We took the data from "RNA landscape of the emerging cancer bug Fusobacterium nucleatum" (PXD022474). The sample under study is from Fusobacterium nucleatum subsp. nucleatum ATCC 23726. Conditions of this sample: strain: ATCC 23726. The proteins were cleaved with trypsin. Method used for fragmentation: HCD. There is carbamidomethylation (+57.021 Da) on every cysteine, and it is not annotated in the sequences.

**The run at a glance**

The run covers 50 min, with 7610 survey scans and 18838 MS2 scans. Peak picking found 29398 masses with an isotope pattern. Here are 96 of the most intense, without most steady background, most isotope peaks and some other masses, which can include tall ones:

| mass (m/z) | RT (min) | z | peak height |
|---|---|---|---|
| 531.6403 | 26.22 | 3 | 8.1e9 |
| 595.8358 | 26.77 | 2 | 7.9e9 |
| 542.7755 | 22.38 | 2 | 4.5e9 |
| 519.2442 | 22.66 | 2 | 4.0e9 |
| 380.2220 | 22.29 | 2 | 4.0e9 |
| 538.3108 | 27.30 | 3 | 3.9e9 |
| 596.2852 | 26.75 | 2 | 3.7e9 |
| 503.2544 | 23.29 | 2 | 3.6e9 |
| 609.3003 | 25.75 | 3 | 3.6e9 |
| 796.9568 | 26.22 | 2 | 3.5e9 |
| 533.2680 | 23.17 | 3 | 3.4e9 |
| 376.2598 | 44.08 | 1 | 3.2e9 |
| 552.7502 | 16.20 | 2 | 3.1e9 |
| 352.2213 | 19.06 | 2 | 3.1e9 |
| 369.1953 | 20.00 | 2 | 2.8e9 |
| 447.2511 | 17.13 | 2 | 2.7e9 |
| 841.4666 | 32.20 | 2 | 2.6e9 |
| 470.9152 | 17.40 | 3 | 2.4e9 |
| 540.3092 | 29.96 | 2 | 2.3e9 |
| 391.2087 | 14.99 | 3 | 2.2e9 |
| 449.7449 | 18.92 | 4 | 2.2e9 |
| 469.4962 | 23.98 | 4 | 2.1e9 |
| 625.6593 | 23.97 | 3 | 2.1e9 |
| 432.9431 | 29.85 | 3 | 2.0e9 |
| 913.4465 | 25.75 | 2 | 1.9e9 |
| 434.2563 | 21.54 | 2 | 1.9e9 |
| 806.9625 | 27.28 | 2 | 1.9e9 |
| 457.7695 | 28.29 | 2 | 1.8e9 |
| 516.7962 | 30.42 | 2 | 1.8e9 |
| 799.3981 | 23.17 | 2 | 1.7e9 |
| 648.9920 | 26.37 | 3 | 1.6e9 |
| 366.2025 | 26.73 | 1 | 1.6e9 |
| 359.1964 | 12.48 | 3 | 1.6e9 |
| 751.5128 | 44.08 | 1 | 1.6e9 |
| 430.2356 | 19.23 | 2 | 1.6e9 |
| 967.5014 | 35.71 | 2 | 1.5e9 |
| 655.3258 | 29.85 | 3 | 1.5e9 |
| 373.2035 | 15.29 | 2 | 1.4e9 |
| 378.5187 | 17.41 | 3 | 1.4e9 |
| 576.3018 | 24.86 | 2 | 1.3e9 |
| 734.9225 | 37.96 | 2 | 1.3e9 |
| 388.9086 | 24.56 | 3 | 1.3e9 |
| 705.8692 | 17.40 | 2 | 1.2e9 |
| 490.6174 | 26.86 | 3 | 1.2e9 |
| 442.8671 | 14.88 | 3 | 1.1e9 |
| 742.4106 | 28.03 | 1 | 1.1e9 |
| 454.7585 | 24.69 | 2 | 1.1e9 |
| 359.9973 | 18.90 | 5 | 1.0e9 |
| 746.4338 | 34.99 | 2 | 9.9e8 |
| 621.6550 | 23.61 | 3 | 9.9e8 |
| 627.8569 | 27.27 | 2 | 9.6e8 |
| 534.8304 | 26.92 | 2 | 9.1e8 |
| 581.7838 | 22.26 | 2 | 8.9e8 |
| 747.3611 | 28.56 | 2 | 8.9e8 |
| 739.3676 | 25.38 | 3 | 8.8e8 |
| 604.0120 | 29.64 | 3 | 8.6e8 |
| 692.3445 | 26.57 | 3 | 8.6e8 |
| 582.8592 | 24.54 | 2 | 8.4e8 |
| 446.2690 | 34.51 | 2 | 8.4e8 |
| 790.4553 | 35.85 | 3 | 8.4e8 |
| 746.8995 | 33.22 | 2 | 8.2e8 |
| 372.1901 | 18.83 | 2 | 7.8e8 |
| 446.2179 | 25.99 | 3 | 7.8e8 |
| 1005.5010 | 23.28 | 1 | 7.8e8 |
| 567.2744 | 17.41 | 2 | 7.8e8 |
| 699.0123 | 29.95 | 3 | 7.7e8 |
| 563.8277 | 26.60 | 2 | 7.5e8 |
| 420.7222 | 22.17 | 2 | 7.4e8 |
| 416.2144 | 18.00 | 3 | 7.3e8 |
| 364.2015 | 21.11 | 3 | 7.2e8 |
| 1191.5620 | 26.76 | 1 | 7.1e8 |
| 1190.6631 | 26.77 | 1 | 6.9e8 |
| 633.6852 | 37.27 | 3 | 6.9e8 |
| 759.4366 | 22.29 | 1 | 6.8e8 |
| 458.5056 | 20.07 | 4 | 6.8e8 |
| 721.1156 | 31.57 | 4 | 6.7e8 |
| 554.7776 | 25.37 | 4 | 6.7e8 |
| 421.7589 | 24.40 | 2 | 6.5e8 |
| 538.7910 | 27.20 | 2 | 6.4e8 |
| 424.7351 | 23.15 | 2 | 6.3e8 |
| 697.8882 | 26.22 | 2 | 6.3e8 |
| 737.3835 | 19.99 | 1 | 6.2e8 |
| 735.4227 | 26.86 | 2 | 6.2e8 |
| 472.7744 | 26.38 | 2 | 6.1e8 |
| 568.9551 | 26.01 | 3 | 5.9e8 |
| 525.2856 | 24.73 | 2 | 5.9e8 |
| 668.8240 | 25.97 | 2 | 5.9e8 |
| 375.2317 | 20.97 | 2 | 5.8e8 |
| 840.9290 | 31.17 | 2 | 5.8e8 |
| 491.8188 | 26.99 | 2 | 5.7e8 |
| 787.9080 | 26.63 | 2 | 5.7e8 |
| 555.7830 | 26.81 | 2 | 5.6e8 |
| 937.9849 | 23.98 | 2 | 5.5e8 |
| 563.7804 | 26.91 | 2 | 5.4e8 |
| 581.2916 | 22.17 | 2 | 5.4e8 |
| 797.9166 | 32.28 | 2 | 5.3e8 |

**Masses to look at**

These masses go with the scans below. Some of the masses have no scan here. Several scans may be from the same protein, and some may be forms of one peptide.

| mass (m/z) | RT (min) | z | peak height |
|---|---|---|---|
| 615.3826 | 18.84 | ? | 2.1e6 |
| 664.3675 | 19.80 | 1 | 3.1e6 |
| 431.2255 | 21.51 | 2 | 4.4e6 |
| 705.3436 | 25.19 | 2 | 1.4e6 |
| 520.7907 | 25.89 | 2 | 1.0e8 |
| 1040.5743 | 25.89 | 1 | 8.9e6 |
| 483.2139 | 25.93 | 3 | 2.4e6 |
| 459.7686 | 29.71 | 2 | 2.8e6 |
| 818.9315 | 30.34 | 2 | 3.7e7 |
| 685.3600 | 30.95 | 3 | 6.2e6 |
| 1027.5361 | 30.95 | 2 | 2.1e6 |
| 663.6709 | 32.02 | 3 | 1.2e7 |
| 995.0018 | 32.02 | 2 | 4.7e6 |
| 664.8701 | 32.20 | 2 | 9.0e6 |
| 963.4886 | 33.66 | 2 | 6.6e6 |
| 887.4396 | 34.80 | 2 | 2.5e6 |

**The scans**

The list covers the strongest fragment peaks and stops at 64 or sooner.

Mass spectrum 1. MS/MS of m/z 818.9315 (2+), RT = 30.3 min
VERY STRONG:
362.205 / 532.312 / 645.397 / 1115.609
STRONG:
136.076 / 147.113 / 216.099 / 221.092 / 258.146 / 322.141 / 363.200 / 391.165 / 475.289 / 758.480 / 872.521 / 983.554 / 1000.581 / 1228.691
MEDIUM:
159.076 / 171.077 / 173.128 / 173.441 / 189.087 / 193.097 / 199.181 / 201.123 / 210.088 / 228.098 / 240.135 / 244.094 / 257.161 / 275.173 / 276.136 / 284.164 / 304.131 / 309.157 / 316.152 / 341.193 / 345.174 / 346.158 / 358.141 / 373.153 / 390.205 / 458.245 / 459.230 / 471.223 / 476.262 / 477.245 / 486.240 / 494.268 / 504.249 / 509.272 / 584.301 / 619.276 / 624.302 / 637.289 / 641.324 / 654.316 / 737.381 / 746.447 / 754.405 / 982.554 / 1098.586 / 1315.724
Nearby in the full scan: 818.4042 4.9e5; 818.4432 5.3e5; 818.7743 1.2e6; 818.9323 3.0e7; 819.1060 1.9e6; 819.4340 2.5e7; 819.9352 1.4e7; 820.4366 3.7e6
Peak labels:
y1	147.113
y2	275.173
y3	362.205
y4	475.289
y5	532.312
y6	645.397
y7	758.480
y8	872.521
y9	1000.581
y10	1115.609
y11	1228.691
y12	1315.724
b2	221.092
b3	322.141
b6	637.289
y2-H2O	257.161
y2-NH3	258.146
y3-NH3	345.174
y9-NH3	983.554
y10-NH3	1098.586
b3-H2O	304.131
b4-H2O	391.165
b5-H2O	504.249
b6-H2O	619.276
a2	193.097
int. GT	159.076
int. TS-H2O	171.077
int. SL-CO	173.128
int. TS	189.087
int. SL	201.123
int. SQ	216.099
int. DQ	244.094
int. SLD	316.152
int. LDQN	471.223
imm(Y)	136.076
Assignment: YGTSLDQNLLGISQK
Confidence: 99%

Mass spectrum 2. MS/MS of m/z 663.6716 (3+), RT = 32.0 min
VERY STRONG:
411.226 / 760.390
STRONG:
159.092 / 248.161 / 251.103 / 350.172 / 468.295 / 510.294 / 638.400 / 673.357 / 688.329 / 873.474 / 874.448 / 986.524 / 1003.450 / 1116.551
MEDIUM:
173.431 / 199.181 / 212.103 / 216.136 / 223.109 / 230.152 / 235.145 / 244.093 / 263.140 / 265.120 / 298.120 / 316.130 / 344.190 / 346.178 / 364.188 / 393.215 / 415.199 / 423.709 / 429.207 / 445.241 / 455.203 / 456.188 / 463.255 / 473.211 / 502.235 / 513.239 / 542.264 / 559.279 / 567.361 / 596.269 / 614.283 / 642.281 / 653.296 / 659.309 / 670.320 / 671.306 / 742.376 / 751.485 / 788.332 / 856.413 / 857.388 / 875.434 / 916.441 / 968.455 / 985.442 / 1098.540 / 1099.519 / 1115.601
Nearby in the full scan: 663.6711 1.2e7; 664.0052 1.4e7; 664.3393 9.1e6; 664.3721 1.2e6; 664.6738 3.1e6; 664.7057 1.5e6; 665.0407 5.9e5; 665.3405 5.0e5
Peak labels:
y2	248.161
y3	411.226
y4	510.294
y5	673.357
y6	760.390
y7	873.474
y9	1115.601
b2	216.136
b3	344.190
b4	445.241
b6	688.329
b8	1003.450
b8++	502.235
y2-H2O	230.152
y3-H2O	393.215
y6-H2O	742.376
b5-NH3	542.264
b6-H2O	670.320
b6-NH3	671.306
b7-NH3	857.388
b8-H2O	985.442
b9-NH3	1099.519
int. SY-CO	223.109
int. YV-CO	235.145
int. NE	244.093
int. SY	251.103
int. YV	263.140
int. YT	265.120
int. EW-H2O	298.120
int. EW	316.130
int. ISY-H2O	346.178
int. SYV	350.172
int. ISY	364.188
int. ISYV	463.255
int. SYVY	513.239
imm(W)	159.092
Assignment: SKQTNEWELISYVYTK
Confidence: 99%

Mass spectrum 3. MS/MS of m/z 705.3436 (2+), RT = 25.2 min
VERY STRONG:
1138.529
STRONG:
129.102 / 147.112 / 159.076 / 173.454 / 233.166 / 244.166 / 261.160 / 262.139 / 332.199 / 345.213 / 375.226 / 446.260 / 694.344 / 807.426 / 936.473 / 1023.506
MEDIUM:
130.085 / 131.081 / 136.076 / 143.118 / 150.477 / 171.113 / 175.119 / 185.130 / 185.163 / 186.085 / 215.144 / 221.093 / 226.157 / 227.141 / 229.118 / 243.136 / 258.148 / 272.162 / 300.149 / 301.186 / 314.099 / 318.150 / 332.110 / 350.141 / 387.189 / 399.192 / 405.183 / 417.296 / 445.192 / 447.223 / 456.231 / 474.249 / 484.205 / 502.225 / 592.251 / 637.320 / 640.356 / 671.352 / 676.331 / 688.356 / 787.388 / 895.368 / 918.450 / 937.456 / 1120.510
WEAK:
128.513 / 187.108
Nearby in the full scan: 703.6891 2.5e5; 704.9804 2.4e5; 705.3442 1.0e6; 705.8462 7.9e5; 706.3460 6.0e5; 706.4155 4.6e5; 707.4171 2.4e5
Peak labels:
y1	147.112
y2	244.166
y3	345.213
y5	637.320
y6	694.344
y7	807.426
y8	936.473
y9	1023.506
y10	1138.529
b2	159.076
b3	272.162
b4	387.189
y1-H2O	129.102
y1-NH3	130.085
y2-H2O	226.157
y2-NH3	227.141
y6-H2O	676.331
y8-H2O	918.450
y10-H2O	1120.510
a2	131.081
int. GI-CO	143.118
int. GI	171.113
int. GY	221.093
int. ID	229.118
int. EL	243.136
int. DSE-H2O	314.099
int. DSE	332.110
int. IDSE	445.192
imm(Y)	136.076
Assignment: TGIDSELGYETPK
Confidence: 99%

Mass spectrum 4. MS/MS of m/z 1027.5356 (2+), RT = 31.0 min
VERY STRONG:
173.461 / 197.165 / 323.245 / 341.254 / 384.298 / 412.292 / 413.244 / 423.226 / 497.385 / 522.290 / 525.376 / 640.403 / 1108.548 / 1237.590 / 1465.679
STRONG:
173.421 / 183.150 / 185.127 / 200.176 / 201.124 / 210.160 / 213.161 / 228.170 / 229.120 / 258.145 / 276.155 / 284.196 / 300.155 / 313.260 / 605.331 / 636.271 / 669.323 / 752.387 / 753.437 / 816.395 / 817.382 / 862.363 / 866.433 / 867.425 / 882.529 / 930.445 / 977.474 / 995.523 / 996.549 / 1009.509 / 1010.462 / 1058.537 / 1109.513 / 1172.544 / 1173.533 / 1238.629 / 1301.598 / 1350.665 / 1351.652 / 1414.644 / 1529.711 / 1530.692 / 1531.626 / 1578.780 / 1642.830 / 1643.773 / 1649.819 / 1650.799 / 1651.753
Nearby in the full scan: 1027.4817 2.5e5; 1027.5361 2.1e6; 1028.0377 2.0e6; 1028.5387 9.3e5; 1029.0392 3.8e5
Peak labels:
y2	276.155
y3	423.226
y4	522.290
y5	669.323
y6	816.395
y7	930.445
y9	1172.544
y10	1301.598
y11	1414.644
y12	1529.711
b2	228.170
b3	341.254
b4	412.292
b5	525.376
b6	640.403
b8	882.529
y2-H2O	258.145
y5-CH4SO	605.331
y9-CH4SO	1108.548
y10-CH4SO	1237.590
y11-CH4SO	1350.665
y13-CH4SO	1578.780
y14-CH4SO	1649.819
b2-H2O	210.160
b3-H2O	323.245
a2	200.176
a3	313.260
a4	384.298
int. VIA	284.196
int. AID	300.155
Assignment: KVIAIDIENQNFM(ox)VFEK
Confidence: 99%

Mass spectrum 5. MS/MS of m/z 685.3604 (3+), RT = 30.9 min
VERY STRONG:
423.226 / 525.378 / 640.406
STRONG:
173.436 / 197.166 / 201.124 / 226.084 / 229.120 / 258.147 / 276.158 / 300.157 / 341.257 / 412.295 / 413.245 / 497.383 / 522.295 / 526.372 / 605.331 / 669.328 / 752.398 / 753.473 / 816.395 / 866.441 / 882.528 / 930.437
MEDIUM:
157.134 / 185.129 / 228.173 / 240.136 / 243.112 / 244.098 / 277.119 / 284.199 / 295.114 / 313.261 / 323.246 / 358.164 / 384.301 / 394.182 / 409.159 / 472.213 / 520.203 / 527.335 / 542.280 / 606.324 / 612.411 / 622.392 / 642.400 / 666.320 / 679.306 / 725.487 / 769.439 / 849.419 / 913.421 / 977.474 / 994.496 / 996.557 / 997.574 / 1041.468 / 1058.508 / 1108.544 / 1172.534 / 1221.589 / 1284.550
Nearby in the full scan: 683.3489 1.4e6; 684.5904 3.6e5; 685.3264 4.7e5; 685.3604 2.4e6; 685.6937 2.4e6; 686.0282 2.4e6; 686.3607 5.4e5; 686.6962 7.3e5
Same neutral mass as scan 4, in a different charge state and at about the same time. The peaks in common include that scan's b8, y2, y3, y4, y5, y6, y7 and y9.
Peak labels:
y2	276.158
y3	423.226
y4	522.295
y5	669.328
y6	816.395
y7	930.437
y8	1058.508
y9	1172.534
b2	228.173
b3	341.257
b4	412.295
b5	525.378
b6	640.406
b7	753.473
b8	882.528
b9	996.557
y2-H2O	258.147
y5-CH4SO	605.331
y6-CH4SO	752.398
y7-CH4SO	866.441
y7-NH3	913.421
y8-NH3	1041.468
y9-CH4SO	1108.544
y10-NH3	1284.550
b3-H2O	323.246
b6-H2O	622.392
a3	313.261
a4	384.301
a5	497.383
a6	612.411
int. IA-CO	157.134
int. IA	185.129
int. ID-CO	201.124
int. ID	229.120
int. NQ	243.112
int. FE	277.119
int. VIA	284.199
int. FM(ox)	295.114
int. AID	300.157
int. DIE	358.164
int. FM(ox)V	394.182
Assignment: KVIAIDIENQNFM(ox)VFEK
Confidence: 99%

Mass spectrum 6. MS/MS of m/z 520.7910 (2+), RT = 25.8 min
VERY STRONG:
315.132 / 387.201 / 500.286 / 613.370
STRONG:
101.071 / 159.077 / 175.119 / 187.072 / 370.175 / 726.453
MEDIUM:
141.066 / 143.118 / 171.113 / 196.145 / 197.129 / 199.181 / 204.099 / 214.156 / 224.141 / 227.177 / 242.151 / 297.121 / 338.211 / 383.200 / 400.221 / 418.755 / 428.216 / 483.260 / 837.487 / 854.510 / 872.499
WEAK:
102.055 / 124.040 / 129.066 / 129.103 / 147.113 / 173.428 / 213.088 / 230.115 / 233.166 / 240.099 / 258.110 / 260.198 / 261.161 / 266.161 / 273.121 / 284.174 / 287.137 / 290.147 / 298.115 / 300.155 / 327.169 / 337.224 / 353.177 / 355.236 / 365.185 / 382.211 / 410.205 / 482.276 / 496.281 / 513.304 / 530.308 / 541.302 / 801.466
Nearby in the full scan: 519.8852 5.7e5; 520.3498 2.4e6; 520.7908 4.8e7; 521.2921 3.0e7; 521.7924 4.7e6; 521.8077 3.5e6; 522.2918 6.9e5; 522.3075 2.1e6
Peak labels:
y1	175.119
y2	290.147
y3	387.201
y4	500.286
y5	613.370
y6	726.453
y7	854.510
b2	187.072
b3	315.132
b4	428.216
b5	541.302
y2-NH3	273.121
y3-NH3	370.175
y4-H2O	482.276
y4-NH3	483.260
y7-NH3	837.487
y7-H2O++	418.755
b3-H2O	297.121
b4-H2O	410.205
a2	159.077
a3	287.137
a4	400.221
a5	513.304
int. II-CO	199.181
int. PD	213.088
int. QI-CO	214.156
int. II	227.177
int. EQ-CO	230.115
int. EQ-H2O	240.099
int. QI	242.151
int. EQ	258.110
int. QII	355.236
imm(Q)	101.071
imm(E)	102.055
Assignment: GEQIIIPDR
Confidence: 99%

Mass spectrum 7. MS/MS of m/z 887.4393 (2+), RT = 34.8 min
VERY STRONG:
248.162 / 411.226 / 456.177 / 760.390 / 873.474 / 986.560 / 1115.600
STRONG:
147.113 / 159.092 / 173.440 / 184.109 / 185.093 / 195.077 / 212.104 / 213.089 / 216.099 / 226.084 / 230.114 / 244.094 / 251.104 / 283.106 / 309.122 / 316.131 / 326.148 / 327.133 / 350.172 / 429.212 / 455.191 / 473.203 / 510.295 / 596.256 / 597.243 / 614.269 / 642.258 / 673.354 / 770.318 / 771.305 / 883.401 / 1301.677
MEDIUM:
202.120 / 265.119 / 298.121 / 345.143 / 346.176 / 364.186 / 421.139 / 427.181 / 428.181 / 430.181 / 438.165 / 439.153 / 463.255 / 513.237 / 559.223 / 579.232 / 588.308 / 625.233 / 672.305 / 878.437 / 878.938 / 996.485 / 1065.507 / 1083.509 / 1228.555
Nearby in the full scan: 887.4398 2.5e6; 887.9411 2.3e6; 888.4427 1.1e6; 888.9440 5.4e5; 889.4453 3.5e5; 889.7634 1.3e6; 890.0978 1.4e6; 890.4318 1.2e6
Relative to scan 2, this peptide measures about 215.13 Da lighter. Shared peaks include that scan's y2, y3, y4, y5, y6, y7 and y9. Moved by the same mass: that scan's b4 to 230.114 (b2 here), b6 to 473.203 (b4 here).
Peak labels:
y1	147.113
y2	248.162
y3	411.226
y4	510.295
y5	673.354
y6	760.390
y7	873.474
y8	986.560
y9	1115.600
y10	1301.677
b2	230.114
b4	473.203
b2-H2O	212.104
b2-NH3	213.089
b3-H2O	326.148
b3-NH3	327.133
b4-H2O	455.191
b4-NH3	456.177
b5-NH3	642.258
b6-H2O	770.318
b6-NH3	771.305
b7-H2O	883.401
b8-H2O	996.485
b9-H2O	1083.509
a2	202.120
parent-H2O++	878.437
parent-NH3++	878.938
int. TN	216.099
int. NE-H2O	226.084
int. NE	244.094
int. SY	251.104
int. YT	265.119
int. EW-H2O	298.121
int. EW	316.131
int. TNE	345.143
int. ISY-H2O	346.176
int. SYV	350.172
int. ISY	364.186
int. WEL	429.212
int. ISYV	463.255
int. SYVY	513.237
imm(W)	159.092
Assignment: QTNEWELISYVYTK
Confidence: 99%

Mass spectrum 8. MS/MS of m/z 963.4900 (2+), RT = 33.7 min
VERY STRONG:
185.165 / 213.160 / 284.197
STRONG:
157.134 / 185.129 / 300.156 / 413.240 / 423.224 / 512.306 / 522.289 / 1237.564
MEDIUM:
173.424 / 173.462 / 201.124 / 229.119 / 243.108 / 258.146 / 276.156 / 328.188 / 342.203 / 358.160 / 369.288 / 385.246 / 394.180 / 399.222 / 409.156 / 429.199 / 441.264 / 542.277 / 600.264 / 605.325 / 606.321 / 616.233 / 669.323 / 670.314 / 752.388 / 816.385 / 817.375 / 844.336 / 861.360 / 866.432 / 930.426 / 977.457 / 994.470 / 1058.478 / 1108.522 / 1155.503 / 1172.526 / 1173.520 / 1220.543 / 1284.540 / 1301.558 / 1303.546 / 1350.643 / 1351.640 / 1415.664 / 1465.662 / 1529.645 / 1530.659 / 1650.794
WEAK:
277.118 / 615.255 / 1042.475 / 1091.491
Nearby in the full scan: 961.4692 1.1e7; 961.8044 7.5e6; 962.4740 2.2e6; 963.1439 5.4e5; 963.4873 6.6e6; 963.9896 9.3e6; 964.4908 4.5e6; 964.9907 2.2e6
Against scan 4, the neutral mass is about 128.09 Da lighter. The peaks in common include scan 4's y2, y3, y4, y5, y6, y7 and y9. Moved by the same mass: scan 4's b3 to 213.160 (b2 here), b4 to 284.197 (b3 here), b6 to 512.306 (b5 here).
Peak labels:
y2	276.156
y3	423.224
y4	522.289
y5	669.323
y6	816.385
y7	930.426
y8	1058.478
y9	1172.526
y10	1301.558
b2	213.160
b3	284.197
b5	512.306
b14	1650.794
y2-H2O	258.146
y5-CH4SO	605.325
y6-CH4SO	752.388
y7-CH4SO	866.432
y9-NH3	1155.503
y10-NH3	1284.540
a2	185.165
int. IA-CO	157.134
int. IA	185.129
int. ID-CO	201.124
int. ID	229.119
int. NQ	243.108
int. FE	277.118
int. AID	300.156
int. IDI	342.203
int. DIE	358.160
int. FM(ox)V	394.180
int. IAID	413.240
y9 isotope	1173.520
Assignment: VIAIDIENQNFM(ox)VFEK
Confidence: 99%

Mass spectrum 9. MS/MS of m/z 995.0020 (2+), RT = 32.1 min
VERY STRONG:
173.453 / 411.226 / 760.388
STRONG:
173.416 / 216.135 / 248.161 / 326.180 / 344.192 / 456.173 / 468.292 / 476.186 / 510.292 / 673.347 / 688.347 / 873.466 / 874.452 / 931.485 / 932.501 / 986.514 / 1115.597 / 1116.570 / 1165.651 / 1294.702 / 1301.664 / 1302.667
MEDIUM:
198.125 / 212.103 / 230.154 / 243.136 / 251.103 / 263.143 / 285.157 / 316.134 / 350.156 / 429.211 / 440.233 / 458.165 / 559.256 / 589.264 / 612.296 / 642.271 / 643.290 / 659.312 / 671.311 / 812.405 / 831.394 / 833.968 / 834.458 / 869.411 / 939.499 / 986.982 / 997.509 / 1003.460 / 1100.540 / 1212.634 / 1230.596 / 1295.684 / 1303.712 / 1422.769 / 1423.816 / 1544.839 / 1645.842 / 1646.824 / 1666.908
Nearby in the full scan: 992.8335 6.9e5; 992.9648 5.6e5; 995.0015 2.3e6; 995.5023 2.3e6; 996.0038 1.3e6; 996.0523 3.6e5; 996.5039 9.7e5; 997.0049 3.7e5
Same neutral mass as scan 2, at another charge and at about the same time. Recurring here: that scan's b8, y2, y3, y4, y5, y6, y7 and y9.
Peak labels:
y2	248.161
y3	411.226
y4	510.292
y5	673.347
y6	760.388
y7	873.466
y9	1115.597
y10	1301.664
y13	1645.842
b2	216.135
b3	344.192
b8	1003.460
y2-H2O	230.154
b2-H2O	198.125
b3-H2O	326.180
b6-NH3	671.311
int. WEL	429.211
y10 isotope	1302.667
Assignment: SKQTNEWELISYVYTK
Confidence: 99%

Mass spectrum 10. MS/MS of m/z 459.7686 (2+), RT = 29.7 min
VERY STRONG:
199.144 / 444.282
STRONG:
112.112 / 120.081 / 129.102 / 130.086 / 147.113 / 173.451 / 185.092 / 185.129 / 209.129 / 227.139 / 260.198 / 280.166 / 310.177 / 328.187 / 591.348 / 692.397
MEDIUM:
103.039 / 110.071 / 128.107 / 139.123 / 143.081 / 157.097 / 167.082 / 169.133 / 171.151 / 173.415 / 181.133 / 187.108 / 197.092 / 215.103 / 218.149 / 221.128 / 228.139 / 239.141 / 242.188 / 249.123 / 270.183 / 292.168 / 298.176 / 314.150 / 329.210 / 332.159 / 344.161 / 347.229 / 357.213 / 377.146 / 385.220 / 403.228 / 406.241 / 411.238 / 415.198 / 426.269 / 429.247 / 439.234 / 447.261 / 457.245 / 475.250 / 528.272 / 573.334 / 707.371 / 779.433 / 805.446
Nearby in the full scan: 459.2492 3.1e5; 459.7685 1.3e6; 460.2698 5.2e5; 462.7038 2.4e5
Peak labels:
y1	147.113
y2	260.198
y3	347.229
y4	444.282
y5	591.348
y6	692.397
y7	779.433
b2	227.139
b3	328.187
b4	475.250
y1-H2O	129.102
y1-NH3	130.086
y2-H2O	242.188
y4-H2O	426.269
y5-H2O	573.334
b2-H2O	209.129
b3-H2O	310.177
b4-H2O	457.245
a1	112.112
a2	199.144
a4	447.261
int. PS-CO	157.097
int. PS-H2O	167.082
int. PS	185.092
int. TF-CO	221.128
int. TF	249.123
int. PSI-H2O	280.166
int. PSI	298.176
int. FPS-H2O	314.150
int. FPS	332.159
imm(F)	120.081
Assignment: (+26)-LSTFPSIK
Confidence: 90%

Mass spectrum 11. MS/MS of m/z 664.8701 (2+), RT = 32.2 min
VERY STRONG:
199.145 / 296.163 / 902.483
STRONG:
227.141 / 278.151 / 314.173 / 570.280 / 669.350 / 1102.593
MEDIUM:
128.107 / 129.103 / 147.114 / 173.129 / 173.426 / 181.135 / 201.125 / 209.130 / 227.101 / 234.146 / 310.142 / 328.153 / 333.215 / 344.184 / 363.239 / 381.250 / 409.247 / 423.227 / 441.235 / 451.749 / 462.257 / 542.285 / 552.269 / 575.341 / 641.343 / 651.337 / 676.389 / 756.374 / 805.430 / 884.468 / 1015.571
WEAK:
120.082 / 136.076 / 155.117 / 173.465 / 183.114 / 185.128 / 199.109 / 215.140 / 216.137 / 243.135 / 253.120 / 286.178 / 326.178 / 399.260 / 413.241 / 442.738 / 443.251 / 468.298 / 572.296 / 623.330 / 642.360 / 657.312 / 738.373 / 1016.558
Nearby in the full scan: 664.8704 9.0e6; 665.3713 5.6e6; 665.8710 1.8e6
Peak labels:
y1	147.114
y2	234.146
y3	333.215
y4	462.257
y5	575.341
y6	676.389
y7	805.430
y8	902.483
y8++	451.749
y9	1015.571
y10	1102.593
b2	227.141
b3	314.173
y1-H2O	129.103
y2-H2O	216.137
y8-H2O	884.468
y8-H2O++	442.738
b2-H2O	209.130
b3-H2O	296.163
b4-H2O	409.247
a2	199.145
a3	286.178
int. LS-CO	173.129
int. LS-H2O	183.114
int. LS	201.125
int. TL	215.140
int. LE	243.135
int. PET-H2O	310.142
int. PET	328.153
int. ETL	344.184
int. IPET	441.235
int. TLEV	443.251
int. PETLE	570.280
int. PETLEV	669.350
Assignment: (ac)-ALSIPETLEVSK
Confidence: 85%

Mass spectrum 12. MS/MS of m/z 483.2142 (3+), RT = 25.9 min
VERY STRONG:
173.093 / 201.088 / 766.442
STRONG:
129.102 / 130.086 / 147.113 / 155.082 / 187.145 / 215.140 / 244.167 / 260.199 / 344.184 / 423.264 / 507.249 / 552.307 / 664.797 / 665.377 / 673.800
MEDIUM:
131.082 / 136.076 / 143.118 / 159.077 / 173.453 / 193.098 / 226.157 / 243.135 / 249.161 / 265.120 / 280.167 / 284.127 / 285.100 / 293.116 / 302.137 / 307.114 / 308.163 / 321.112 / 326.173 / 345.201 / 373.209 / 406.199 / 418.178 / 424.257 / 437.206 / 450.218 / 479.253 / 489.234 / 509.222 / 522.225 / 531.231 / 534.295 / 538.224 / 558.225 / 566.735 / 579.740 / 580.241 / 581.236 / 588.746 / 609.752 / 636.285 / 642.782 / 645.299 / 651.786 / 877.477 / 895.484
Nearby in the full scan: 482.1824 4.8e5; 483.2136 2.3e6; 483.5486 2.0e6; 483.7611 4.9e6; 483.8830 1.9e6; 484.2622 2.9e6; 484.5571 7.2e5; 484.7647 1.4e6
Against scan 3, this peptide measures about 37.95 Da heavier. Recurring here: that scan's b2, y1 and y2.
Peak labels:
y1	147.113
y2	244.167
y9++	531.231
y10++	588.746
y12++	673.800
b2	159.077
y1-H2O	129.102
y1-NH3	130.086
y2-H2O	226.157
y9-H2O++	522.225
y10-H2O++	579.740
y10-NH3++	580.241
y11-H2O++	636.285
y12-H2O++	664.797
a2	131.082
imm(Y)	136.076
Assignment: TGIDSELGYETPK and a calcium ion in place of two protons (+37.947 Da), position not fixed by the fragments
Confidence: 90%

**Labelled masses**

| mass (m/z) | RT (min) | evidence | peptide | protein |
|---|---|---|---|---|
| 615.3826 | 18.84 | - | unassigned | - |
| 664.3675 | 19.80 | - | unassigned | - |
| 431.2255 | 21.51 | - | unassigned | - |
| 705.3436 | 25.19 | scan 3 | TGIDSELGYETPK | SH3b domain-containing protein (D5RC10) |
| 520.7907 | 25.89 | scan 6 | GEQIIIPDR | SH3b domain-containing protein (D5RC10) |
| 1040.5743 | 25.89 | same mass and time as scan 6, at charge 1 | GEQIIIPDR | SH3b domain-containing protein (D5RC10) |
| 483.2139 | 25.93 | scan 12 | TGIDSELGYETPK and a calcium ion in place of two protons (+37.947 Da), position not fixed by the fragments | SH3b domain-containing protein (D5RC10) |
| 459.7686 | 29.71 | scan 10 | (+26)-LSTFPSIK | SH3b domain-containing protein (D5RC10) |
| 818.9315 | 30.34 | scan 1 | YGTSLDQNLLGISQK | SH3b domain-containing protein (D5RC10) |
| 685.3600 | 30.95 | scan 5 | KVIAIDIENQNFM(ox)VFEK | SH3b domain-containing protein (D5RC10) |
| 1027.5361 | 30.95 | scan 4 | KVIAIDIENQNFM(ox)VFEK | SH3b domain-containing protein (D5RC10) |
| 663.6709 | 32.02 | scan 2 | SKQTNEWELISYVYTK | SH3b domain-containing protein (D5RC10) |
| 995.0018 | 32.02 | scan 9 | SKQTNEWELISYVYTK | SH3b domain-containing protein (D5RC10) |
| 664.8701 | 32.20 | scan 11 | (ac)-ALSIPETLEVSK | SH3b domain-containing protein (D5RC10) |
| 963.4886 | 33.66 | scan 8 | VIAIDIENQNFM(ox)VFEK | SH3b domain-containing protein (D5RC10) |
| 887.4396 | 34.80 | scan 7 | QTNEWELISYVYTK | SH3b domain-containing protein (D5RC10) |

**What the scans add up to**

- Scans 1, 2, 3, 4, 5, 6, 7, 8, 9, 10, 11 and 12: 9 peptides of SH3b domain-containing protein (HMPREF0397_0745, D5RC10). These scans cover residues 182-205, 222-233, 236-243 and 248-293 of its 400 residues.